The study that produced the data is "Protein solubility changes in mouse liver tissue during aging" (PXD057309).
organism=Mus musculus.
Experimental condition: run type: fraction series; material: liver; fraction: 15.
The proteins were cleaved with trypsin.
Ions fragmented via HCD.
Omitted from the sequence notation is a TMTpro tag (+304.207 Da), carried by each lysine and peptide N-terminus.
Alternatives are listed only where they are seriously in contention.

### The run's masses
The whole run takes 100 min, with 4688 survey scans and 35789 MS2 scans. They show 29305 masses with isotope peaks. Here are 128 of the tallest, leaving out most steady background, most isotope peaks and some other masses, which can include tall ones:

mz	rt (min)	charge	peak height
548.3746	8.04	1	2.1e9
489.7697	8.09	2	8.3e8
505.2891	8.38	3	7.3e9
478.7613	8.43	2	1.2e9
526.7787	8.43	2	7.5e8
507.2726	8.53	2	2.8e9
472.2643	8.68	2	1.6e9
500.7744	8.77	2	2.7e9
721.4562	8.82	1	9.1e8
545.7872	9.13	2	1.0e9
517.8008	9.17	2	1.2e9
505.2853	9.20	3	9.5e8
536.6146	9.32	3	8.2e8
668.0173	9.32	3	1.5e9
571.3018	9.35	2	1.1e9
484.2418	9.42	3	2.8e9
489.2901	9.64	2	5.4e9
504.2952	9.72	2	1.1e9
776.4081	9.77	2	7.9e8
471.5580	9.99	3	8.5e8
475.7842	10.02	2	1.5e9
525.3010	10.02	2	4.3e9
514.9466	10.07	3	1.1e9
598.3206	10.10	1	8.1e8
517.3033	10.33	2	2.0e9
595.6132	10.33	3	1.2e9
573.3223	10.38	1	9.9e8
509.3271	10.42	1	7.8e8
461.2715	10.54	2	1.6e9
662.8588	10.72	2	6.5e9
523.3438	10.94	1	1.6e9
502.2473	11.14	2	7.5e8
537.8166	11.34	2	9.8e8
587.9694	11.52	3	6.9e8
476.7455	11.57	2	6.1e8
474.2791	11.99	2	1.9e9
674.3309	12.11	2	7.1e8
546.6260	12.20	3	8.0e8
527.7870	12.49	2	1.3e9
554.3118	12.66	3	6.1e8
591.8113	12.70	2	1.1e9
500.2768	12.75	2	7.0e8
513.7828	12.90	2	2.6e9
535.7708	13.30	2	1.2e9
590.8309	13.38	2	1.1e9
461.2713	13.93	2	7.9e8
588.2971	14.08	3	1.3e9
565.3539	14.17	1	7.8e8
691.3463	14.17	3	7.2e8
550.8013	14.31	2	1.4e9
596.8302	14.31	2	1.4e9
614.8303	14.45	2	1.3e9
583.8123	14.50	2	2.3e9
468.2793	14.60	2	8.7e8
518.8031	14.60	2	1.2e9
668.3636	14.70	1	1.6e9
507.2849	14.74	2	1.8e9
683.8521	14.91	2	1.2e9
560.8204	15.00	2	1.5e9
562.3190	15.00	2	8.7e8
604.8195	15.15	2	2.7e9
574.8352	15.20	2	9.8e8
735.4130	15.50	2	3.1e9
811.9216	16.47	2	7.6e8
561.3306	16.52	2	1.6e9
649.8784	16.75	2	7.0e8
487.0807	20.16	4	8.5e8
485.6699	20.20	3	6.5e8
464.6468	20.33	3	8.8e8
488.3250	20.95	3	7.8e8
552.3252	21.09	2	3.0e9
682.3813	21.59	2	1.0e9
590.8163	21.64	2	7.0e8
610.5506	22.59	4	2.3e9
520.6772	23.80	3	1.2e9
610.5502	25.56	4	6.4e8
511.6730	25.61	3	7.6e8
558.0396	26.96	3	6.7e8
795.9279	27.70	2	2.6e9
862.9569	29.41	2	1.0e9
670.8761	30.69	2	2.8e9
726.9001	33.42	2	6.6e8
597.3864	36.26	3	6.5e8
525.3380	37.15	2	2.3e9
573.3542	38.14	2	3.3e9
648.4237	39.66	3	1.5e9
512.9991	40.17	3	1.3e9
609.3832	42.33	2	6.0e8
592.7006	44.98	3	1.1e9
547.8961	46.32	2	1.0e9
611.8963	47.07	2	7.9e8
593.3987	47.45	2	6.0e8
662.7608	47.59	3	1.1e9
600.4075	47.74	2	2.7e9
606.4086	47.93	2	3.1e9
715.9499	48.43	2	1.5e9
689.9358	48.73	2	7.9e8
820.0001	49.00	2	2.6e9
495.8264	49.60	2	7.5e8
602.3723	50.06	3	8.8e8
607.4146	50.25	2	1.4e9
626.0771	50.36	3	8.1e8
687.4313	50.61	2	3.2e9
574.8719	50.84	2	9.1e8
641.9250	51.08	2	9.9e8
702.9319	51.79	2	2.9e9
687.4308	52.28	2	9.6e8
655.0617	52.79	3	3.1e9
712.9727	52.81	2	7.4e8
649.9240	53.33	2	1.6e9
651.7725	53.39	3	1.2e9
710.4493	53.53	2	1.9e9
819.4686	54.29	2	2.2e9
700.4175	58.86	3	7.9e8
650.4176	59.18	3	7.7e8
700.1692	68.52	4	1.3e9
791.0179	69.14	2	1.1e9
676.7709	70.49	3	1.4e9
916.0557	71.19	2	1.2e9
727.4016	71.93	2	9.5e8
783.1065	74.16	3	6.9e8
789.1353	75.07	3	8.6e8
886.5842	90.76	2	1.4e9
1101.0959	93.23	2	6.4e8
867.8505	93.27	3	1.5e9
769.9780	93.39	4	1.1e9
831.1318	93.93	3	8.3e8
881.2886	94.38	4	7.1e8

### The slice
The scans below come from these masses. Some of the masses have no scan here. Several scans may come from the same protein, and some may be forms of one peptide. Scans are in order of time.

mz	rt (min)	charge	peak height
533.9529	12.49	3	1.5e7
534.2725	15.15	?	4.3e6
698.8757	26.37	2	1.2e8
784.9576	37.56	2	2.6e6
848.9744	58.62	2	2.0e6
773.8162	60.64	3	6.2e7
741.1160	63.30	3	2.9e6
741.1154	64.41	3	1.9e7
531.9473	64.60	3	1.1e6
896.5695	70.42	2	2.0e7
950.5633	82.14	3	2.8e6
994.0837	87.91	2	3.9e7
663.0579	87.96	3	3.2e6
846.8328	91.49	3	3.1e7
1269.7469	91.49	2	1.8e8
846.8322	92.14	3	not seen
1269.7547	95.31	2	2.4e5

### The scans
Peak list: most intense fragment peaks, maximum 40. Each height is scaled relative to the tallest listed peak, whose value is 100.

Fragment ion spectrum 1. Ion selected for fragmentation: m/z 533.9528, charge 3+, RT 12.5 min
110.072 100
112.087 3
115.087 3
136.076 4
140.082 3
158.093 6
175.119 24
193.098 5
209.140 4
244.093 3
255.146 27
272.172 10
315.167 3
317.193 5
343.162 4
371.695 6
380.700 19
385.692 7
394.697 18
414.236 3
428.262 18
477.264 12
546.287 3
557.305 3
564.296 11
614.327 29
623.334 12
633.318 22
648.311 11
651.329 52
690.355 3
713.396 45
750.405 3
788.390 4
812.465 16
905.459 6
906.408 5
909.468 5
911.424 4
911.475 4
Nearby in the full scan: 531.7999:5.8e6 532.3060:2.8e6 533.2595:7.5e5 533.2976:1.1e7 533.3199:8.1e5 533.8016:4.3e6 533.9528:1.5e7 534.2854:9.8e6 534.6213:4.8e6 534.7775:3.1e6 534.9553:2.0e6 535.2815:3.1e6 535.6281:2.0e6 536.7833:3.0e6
Assigned peaks:
  175.119 y1
  272.172 y2
  428.262 y4
  557.305 y5
  614.327 y6
  713.396 y7
  812.465 y8
  477.264 b2
  564.296 b3
  651.329 b4
  788.390 b5
  394.697 b5^2
  158.093 y1-NH3
  255.146 y2-NH3
  546.287 b3-H2O
  633.318 b4-H2O
  385.692 b5-H2O^2
  623.334 a4
  244.093 int. GEG
  343.162 int. VGEG
  110.072 imm H
  112.087 imm R-NH3
Peptide: GDSSHVVGEGVPR
Match confidence: confident
Lower-ranked matches: none in contention
From: Biogenesis of lysosome-related organelles complex 1 subunit 4 (Bloc1s4, Q8VED2)

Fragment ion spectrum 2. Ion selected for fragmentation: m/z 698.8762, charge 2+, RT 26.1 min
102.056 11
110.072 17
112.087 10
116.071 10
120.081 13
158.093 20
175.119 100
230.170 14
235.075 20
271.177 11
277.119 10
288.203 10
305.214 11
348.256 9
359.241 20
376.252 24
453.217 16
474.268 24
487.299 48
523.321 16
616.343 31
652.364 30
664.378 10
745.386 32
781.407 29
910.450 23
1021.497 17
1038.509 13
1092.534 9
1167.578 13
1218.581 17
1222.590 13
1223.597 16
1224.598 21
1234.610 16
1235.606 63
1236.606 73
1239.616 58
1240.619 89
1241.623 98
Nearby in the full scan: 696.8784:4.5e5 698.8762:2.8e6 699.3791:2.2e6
Assigned peaks:
  175.119 y1
  288.203 y2
  359.241 y3
  487.299 y4
  616.343 y5
  745.386 y6
  1021.497 y8
  376.252 b1
  523.321 b2
  652.364 b3
  781.407 b4
  910.450 b5
  1038.509 b6
  158.093 y1-NH3
  271.177 y2-NH3
  348.256 a1
  277.119 int. FE
  102.056 imm E
  112.087 imm R-NH3
  120.081 imm F
  305.214 intact tag
Peptide: AFEEEQALR
Match confidence: confident
Lower-ranked matches: none in contention
From: 4-hydroxyphenylpyruvate dioxygenase (Hpd, P49429)

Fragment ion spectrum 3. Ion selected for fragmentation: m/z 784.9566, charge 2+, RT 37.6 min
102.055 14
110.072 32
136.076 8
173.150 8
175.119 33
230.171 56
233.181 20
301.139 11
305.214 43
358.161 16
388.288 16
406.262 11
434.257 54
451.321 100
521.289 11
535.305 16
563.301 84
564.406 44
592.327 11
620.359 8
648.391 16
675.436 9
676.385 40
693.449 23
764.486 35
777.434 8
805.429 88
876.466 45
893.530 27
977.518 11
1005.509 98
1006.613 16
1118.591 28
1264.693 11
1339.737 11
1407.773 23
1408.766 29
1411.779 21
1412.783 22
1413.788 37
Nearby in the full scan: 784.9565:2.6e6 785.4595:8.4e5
Assigned peaks:
  451.321 y1
  564.406 y2
  693.449 y3
  764.486 y4
  893.530 y5
  1006.613 y6
  434.257 b1
  563.301 b2
  676.385 b3
  805.429 b4
  876.466 b5
  1005.509 b6
  1118.591 b7
  675.436 y3-H2O
  406.262 a1
  535.305 a2
  648.391 a3
  777.434 a4
  977.518 a6
  102.055 imm E
  305.214 intact tag
Peptide: EEIEAEIK
Match confidence: confident
Lower-ranked matches: none in contention
From: 26S proteasome non-ATPase regulatory subunit 9 (Psmd9, Q9CR00)

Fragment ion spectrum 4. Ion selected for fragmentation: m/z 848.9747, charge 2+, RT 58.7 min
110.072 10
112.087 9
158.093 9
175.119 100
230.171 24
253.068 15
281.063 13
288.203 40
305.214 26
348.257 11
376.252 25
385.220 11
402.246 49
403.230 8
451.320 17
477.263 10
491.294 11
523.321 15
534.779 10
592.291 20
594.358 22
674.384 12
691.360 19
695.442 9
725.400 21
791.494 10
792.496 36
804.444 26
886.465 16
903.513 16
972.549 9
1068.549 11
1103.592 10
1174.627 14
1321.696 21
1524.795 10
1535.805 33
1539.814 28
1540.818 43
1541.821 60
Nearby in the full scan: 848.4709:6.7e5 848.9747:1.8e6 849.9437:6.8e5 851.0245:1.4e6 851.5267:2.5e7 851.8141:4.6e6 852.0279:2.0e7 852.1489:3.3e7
Assigned peaks:
  175.119 y1
  403.230 y3
  972.549 y8
  1103.592 y9
  1174.627 y10
  1321.696 y11
  376.252 b1
  523.321 b2
  594.358 b3
  725.400 b4
  1068.549 b7
  158.093 y1-NH3
  385.220 y3-H2O
  348.257 a1
  112.087 imm R-NH3
  305.214 intact tag
Peptide: AFAMTNQILVER
Match confidence: confident
Lower-ranked matches: none in contention
From: Carbamoyl-phosphate synthase [ammonia], mitochondrial (Cps1, Q8C196)

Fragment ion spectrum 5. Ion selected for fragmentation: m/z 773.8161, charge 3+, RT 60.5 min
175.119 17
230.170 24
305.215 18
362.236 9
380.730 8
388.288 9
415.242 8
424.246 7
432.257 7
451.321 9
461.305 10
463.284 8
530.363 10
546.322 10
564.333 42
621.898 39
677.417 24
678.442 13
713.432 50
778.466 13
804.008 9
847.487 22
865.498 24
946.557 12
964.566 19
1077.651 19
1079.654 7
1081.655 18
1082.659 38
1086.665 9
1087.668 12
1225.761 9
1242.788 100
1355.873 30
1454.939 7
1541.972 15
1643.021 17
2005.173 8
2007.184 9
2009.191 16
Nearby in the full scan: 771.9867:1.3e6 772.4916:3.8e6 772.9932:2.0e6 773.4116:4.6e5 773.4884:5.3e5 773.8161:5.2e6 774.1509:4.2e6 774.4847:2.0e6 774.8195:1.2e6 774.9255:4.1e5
Assigned peaks:
  175.119 y1
  432.257 y4
  713.432 y7
  1242.788 y9
  621.898 y9^2
  1355.873 y10
  678.442 y10^2
  1454.939 y11
  1541.972 y12
  1643.021 y13
  362.236 b1
  463.284 b2
  564.333 b3
  677.417 b4
  778.466 b5
  865.498 b6
  964.566 b7
  1077.651 b8
  804.008 b10^2
  1225.761 y9-NH3
  546.322 b3-H2O
  847.487 b6-H2O
  946.557 b7-H2O
  530.363 int. PK
  305.215 intact tag
Peptide: GTTITSVLPKPALVASR
Match confidence: confident
Lower-ranked matches: none in contention
From: Carbamoyl-phosphate synthase [ammonia], mitochondrial (Cps1, Q8C196)

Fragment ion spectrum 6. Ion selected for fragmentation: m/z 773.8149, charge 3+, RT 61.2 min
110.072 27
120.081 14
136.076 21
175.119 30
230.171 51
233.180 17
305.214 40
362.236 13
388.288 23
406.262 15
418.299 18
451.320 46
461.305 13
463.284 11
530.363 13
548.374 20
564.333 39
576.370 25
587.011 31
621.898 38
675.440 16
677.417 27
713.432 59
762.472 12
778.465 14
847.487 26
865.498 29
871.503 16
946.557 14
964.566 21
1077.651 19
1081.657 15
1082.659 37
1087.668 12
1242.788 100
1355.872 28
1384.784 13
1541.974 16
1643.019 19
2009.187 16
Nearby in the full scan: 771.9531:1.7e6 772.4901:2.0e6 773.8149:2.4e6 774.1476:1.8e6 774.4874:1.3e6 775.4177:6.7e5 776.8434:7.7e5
Same precursor as scan 5. Recurring here: scan 5's b8, y1, y7, y9, y9^2, y10, y12 and y13.
Assigned peaks:
  175.119 y1
  713.432 y7
  1242.788 y9
  621.898 y9^2
  1355.872 y10
  1541.974 y12
  1643.019 y13
  362.236 b1
  463.284 b2
  564.333 b3
  677.417 b4
  778.465 b5
  865.498 b6
  964.566 b7
  1077.651 b8
  847.487 b6-H2O
  946.557 b7-H2O
  530.363 int. PK
  305.214 intact tag
Peptide: GTTITSVLPKPALVASR
Match confidence: confident
Lower-ranked matches: none in contention
From: Carbamoyl-phosphate synthase [ammonia], mitochondrial (Cps1, Q8C196)

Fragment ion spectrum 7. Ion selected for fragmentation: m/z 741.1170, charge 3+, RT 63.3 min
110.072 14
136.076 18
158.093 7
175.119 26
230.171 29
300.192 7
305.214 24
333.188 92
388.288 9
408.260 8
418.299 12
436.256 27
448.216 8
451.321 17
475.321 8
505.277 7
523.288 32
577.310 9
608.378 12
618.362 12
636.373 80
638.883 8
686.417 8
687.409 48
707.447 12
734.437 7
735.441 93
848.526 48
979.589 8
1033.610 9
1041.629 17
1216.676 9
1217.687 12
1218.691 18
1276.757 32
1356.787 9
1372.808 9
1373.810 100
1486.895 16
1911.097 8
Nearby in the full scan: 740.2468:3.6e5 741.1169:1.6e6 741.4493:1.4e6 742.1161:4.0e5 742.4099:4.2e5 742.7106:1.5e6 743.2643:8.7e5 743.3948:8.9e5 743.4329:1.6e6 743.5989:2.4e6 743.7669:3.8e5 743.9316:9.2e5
Assigned peaks:
  175.119 y1
  333.188 y3
  448.216 y4
  979.589 y6
  1276.757 y9
  638.883 y9^2
  1373.810 y10
  687.409 y10^2
  1486.895 y11
  436.256 b1
  523.288 b2
  636.373 b3
  735.441 b4
  848.526 b5
  158.093 y1-NH3
  1356.787 y10-NH3
  505.277 b2-H2O
  618.362 b3-H2O
  408.260 a1
  608.378 a3
  707.447 a4
  300.192 int. SLV
  734.437 int. VKDS
  305.214 intact tag
Peptide: MSLVLPPTVVKDSAR
Match confidence: confident
Lower-ranked matches: none in contention
From: Murinoglobulin-1 (Mug1, P28665) (or a close relative)

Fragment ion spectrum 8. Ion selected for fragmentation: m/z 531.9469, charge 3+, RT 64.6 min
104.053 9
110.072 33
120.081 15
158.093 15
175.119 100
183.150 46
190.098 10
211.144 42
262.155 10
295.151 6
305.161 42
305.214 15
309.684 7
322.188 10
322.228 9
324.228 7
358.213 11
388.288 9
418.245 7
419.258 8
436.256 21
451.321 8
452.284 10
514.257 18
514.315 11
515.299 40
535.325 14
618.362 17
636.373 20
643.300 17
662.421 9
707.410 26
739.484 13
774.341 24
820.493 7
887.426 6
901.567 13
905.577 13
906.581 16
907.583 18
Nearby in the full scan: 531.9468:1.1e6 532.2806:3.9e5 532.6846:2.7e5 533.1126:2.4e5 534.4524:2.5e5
Assigned peaks:
  175.119 y1
  514.257 y4
  643.300 y5
  774.341 y6
  887.426 y7
  436.256 b1
  535.325 b2
  636.373 b3
  707.410 b4
  820.493 b5
  158.093 y1-NH3
  295.151 y2-NH3
  618.362 b3-H2O
  104.053 imm M
  110.072 imm H
  305.214 intact tag
Peptide: MVTALMEMAHR
Match confidence: confident
Lower-ranked matches: none in contention
From: Caspase-9 (Casp9, Q8C3Q9)

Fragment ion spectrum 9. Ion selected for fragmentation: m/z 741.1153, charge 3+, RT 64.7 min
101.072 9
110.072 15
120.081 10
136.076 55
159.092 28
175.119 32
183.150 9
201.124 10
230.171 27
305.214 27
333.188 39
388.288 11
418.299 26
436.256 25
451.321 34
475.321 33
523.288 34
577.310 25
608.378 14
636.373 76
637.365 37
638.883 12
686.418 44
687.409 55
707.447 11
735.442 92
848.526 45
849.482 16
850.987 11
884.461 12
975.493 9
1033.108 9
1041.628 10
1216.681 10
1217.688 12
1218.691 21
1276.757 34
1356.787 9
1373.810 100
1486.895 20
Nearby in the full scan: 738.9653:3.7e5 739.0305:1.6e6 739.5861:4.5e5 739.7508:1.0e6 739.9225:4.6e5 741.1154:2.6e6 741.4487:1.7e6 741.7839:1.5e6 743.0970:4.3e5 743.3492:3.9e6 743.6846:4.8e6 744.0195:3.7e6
Same precursor as scan 7. Shared peaks include scan 7's b5, y1, y3, y9, y9^2, y10, y10^2 and y11.
Assigned peaks:
  175.119 y1
  333.188 y3
  1276.757 y9
  638.883 y9^2
  1373.810 y10
  687.409 y10^2
  1486.895 y11
  436.256 b1
  523.288 b2
  636.373 b3
  735.442 b4
  848.526 b5
  1356.787 y10-NH3
  608.378 a3
  707.447 a4
  201.124 int. SL
  305.214 intact tag
Peptide: MSLVLPPTVVKDSAR
Match confidence: confident
Lower-ranked matches: none in contention
From: Murinoglobulin-1 (Mug1, P28665) (or a close relative)

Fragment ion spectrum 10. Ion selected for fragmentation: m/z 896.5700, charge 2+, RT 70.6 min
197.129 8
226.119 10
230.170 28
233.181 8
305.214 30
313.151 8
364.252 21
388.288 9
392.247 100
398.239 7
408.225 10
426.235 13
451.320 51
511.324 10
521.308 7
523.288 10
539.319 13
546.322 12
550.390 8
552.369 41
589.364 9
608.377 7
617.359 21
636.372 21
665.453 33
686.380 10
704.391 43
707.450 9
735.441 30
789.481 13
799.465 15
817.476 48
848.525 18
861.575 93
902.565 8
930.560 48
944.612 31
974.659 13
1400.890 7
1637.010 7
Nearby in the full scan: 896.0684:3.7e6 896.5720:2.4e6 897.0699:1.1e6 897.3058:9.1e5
Against scan 9, this peptide measures about 429.20 Da lighter. The peaks in common include scan 9's b2, b3, b4 and b5. Shifted by that mass: scan 9's y10 to 944.612 (y6 here).
Assigned peaks:
  451.320 y1
  550.390 y2
  944.612 y6
  523.288 b2
  636.372 b3
  735.441 b4
  848.525 b5
  608.377 a3
  707.450 a4
  305.214 intact tag
Peptide: MSLVLPPTVVK
Match confidence: fairly confident
Lower-ranked matches: SMLVLPPTVVK, doubtful
From: Murinoglobulin-1 (Mug1, P28665) (or a close relative)
Likely interfering peptide: SPGASLLPVLTK (2+, m/z 896.07): b3 546.322, y2 552.369, b4 617.359, y3 665.453, b5 704.391, b6 817.476, y5 861.575, b7 930.560, y6 974.659

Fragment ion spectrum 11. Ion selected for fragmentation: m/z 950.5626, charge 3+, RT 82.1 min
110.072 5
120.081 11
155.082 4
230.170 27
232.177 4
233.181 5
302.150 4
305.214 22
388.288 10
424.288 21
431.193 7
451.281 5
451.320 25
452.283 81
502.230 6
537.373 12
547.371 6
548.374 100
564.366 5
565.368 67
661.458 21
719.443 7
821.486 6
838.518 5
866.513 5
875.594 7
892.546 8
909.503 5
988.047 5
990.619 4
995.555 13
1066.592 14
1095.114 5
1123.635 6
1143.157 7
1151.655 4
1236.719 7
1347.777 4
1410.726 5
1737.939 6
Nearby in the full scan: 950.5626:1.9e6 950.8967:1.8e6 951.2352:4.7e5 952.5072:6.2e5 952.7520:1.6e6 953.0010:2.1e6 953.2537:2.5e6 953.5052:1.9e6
Assigned peaks:
  451.320 y1
  548.374 y2
  661.458 y3
  875.594 y5
  990.619 y6
  892.546 y10^2
  1143.157 y15^2
  452.283 b1
  565.368 b2
  719.443 b4
  866.513 b5
  995.555 b6
  1066.592 b7
  988.047 b12^2
  1095.114 b14^2
  1151.655 b15^2
  424.288 a1
  537.373 a2
  838.518 a5
  155.082 int. PG
  302.150 int. PGF
  431.193 int. PGFE
  502.230 int. PGFEA
  909.503 int. PTYKD
  120.081 imm F
  305.214 intact tag
Peptide: FLPGFEAPTYKDTLLPK
Match confidence: confident
Lower-ranked matches: none in contention
From: 4-hydroxyphenylpyruvate dioxygenase (Hpd, P49429)

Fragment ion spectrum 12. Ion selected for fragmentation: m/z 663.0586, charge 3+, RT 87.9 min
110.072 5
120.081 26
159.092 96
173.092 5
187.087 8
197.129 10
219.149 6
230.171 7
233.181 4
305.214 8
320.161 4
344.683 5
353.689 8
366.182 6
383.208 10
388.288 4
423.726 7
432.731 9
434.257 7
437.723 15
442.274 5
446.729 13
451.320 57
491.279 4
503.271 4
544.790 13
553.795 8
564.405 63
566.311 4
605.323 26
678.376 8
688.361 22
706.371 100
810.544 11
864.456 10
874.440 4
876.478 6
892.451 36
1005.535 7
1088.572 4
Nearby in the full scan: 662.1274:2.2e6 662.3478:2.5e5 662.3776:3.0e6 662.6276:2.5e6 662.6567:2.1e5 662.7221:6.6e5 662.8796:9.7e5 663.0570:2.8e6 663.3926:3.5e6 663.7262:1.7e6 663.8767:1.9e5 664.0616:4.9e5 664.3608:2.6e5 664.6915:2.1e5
Assigned peaks:
  451.320 y1
  564.405 y2
  810.544 y4
  434.257 b1
  491.279 b2
  605.323 b3
  706.371 b4
  892.451 b5
  1005.535 b6
  688.361 b4-H2O
  874.440 b5-H2O
  1088.572 b7-H2O
  678.376 a4
  864.456 a5
  173.092 int. TA
  320.161 int. TAF
  120.081 imm F
  159.092 imm W
  305.214 intact tag
Peptide: EGNTWLTAFVLK
Match confidence: confident
Lower-ranked matches: none in contention
From: Murinoglobulin-1 (Mug1, P28665) (or a close relative)

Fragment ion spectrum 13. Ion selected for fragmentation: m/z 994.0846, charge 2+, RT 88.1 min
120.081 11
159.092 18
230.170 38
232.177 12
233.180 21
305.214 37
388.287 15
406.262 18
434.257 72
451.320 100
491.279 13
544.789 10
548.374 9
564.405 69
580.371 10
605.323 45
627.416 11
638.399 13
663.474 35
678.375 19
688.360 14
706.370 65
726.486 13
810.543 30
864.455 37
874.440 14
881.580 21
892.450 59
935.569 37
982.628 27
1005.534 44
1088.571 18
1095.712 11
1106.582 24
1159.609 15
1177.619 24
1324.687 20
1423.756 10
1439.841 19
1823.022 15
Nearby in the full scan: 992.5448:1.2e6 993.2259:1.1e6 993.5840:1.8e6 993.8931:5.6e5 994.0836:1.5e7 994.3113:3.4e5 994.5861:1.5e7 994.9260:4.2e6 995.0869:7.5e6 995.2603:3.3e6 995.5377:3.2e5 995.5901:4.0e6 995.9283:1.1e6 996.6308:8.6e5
Same neutral mass as scan 12, in a different charge state and at about the same time. Shared peaks include scan 12's b2, b3, b4, b5, b6, y1, y2 and y4.
Assigned peaks:
  451.320 y1
  564.405 y2
  663.474 y3
  810.543 y4
  881.580 y5
  982.628 y6
  1095.712 y7
  434.257 b1
  491.279 b2
  605.323 b3
  706.370 b4
  892.450 b5
  1005.534 b6
  1106.582 b7
  1177.619 b8
  1324.687 b9
  1423.756 b10
  688.360 b4-H2O
  874.440 b5-H2O
  1088.571 b7-H2O
  1159.609 b8-H2O
  406.262 a1
  678.375 a4
  864.455 a5
  120.081 imm F
  159.092 imm W
  305.214 intact tag
Peptide: EGNTWLTAFVLK
Match confidence: confident
Lower-ranked matches: none in contention
From: Murinoglobulin-1 (Mug1, P28665) (or a close relative)
Likely interfering peptide: EPPKVPQSAPFFIPTVPGLVPR (3+, m/z 994.59): y6 638.399, y9 935.569, y13 1439.841, y17 1823.022

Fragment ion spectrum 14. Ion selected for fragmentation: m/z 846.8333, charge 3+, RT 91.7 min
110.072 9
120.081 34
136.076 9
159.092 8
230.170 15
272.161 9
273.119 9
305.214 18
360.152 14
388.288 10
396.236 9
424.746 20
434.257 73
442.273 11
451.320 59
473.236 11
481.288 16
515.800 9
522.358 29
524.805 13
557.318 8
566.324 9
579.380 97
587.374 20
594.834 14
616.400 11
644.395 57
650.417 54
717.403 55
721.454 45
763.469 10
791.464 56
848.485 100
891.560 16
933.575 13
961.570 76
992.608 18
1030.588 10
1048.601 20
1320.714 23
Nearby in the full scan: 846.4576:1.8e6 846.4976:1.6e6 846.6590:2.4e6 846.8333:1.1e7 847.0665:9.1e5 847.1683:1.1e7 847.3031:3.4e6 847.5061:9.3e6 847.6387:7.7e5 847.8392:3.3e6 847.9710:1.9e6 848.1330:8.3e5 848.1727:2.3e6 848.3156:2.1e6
Assigned peaks:
  451.320 y1
  522.358 y2
  579.380 y3
  650.417 y4
  721.454 y5
  891.560 y7
  992.608 y8
  434.257 b1
  644.395 b3
  791.464 b4
  848.485 b5
  961.570 b6
  1048.601 b7
  1320.714 b10
  1030.588 b7-H2O
  616.400 a3
  763.469 a4
  933.575 a6
  272.161 int. ITG
  273.119 int. TGN
  360.152 int. STGN
  120.081 imm F
  305.214 intact tag
Peptide: EPLFGISTGNIITGLAAGAK
Match confidence: confident
Lower-ranked matches: none in contention
From: Carbamoyl-phosphate synthase [ammonia], mitochondrial (Cps1, Q8C196)

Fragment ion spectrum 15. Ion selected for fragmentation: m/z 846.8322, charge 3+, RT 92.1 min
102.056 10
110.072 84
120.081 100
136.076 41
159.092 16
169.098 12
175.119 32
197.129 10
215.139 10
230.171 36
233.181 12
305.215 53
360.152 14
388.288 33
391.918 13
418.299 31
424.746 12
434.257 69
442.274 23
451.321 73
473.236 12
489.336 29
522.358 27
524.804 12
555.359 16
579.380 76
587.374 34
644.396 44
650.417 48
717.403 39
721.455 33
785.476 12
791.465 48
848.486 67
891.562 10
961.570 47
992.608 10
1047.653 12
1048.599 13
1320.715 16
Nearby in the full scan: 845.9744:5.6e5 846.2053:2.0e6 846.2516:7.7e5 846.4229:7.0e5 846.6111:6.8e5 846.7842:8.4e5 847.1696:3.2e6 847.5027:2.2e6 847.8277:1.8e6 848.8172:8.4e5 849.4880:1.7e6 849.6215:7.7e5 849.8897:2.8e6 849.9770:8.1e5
Same precursor as scan 14 and at about the same time. The peaks in common include scan 14's b10, y1, y2, y3, y4, y5, y7 and y8.
Assigned peaks:
  451.321 y1
  522.358 y2
  579.380 y3
  650.417 y4
  721.455 y5
  891.562 y7
  992.608 y8
  434.257 b1
  644.396 b3
  791.465 b4
  848.486 b5
  961.570 b6
  1048.599 b7
  1320.715 b10
  197.129 int. IT-H2O
  215.139 int. IT
  360.152 int. STGN
  102.056 imm E
  120.081 imm F
  305.215 intact tag
Peptide: EPLFGISTGNIITGLAAGAK
Match confidence: confident
Lower-ranked matches: none in contention
From: Carbamoyl-phosphate synthase [ammonia], mitochondrial (Cps1, Q8C196)

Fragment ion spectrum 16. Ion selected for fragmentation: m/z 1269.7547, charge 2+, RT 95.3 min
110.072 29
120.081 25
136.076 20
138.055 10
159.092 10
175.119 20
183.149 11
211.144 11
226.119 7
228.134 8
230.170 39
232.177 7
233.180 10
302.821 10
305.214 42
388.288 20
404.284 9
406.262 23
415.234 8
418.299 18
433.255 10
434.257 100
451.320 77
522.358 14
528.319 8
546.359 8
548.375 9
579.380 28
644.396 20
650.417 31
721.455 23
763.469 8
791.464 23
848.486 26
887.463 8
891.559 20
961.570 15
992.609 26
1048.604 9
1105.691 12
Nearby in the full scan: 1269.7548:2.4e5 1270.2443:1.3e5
The same neutral mass as scan 14, at another charge, but 4 min later. Recurring here: that scan's b7, y1, y2, y3, y4, y5, y7 and y8.
Assigned peaks:
  451.320 y1
  522.358 y2
  579.380 y3
  650.417 y4
  721.455 y5
  891.559 y7
  992.609 y8
  1105.691 y9
  434.257 b1
  644.396 b3
  791.464 b4
  848.486 b5
  961.570 b6
  1048.604 b7
  406.262 a1
  763.469 a4
  183.149 int. PL-CO
  211.144 int. PL
  228.134 int. NI
  415.234 int. PLFG
  528.319 int. PLFGI
  120.081 imm F
  305.214 intact tag
Peptide: EPLFGISTGNIITGLAAGAK
Match confidence: fairly confident
Lower-ranked matches: none in contention
From: Carbamoyl-phosphate synthase [ammonia], mitochondrial (Cps1, Q8C196)

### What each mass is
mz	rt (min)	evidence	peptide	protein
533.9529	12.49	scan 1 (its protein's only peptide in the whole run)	GDSSHVVGEGVPR	Bloc1s4 (rests on one peptide)
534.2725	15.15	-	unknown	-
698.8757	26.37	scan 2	AFEEEQALR	Hpd
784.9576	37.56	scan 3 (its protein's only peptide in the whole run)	EEIEAEIK	Psmd9 (rests on one peptide)
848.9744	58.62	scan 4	AFAMTNQILVER	Cps1
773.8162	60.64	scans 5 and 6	GTTITSVLPKPALVASR	Cps1
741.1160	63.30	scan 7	MSLVLPPTVVKDSAR	Mug1 (or a close relative)
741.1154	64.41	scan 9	MSLVLPPTVVKDSAR	Mug1 (or a close relative)
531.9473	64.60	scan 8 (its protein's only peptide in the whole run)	MVTALMEMAHR	Casp9 (rests on one peptide)
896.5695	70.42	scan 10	MSLVLPPTVVK	Mug1 (or a close relative)
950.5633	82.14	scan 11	FLPGFEAPTYKDTLLPK	Hpd
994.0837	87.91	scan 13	EGNTWLTAFVLK	Mug1 (or a close relative)
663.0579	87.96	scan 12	EGNTWLTAFVLK	Mug1 (or a close relative)
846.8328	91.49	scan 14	EPLFGISTGNIITGLAAGAK	Cps1
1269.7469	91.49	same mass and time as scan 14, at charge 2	EPLFGISTGNIITGLAAGAK	Cps1
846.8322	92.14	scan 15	EPLFGISTGNIITGLAAGAK	Cps1
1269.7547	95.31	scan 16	EPLFGISTGNIITGLAAGAK	Cps1

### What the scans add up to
- Scans 2 and 11: 2 peptides of 4-hydroxyphenylpyruvate dioxygenase (Hpd, P49429). These scans cover residues 156-172 and 370-378 of its 393 residues.
- Scans 4, 5, 6, 14, 15 and 16: 3 peptides of Carbamoyl-phosphate synthase [ammonia], mitochondrial (Cps1, Q8C196). These scans cover residues 288-307, 403-419 and 613-624 of its 1500 residues.
- Scans 7, 9, 10, 12 and 13: 3 peptides of Murinoglobulin-1 (Mug1, P28665). These scans cover residues 933-947 and 1038-1049 of its 1476 residues. Each could also come from a close relative.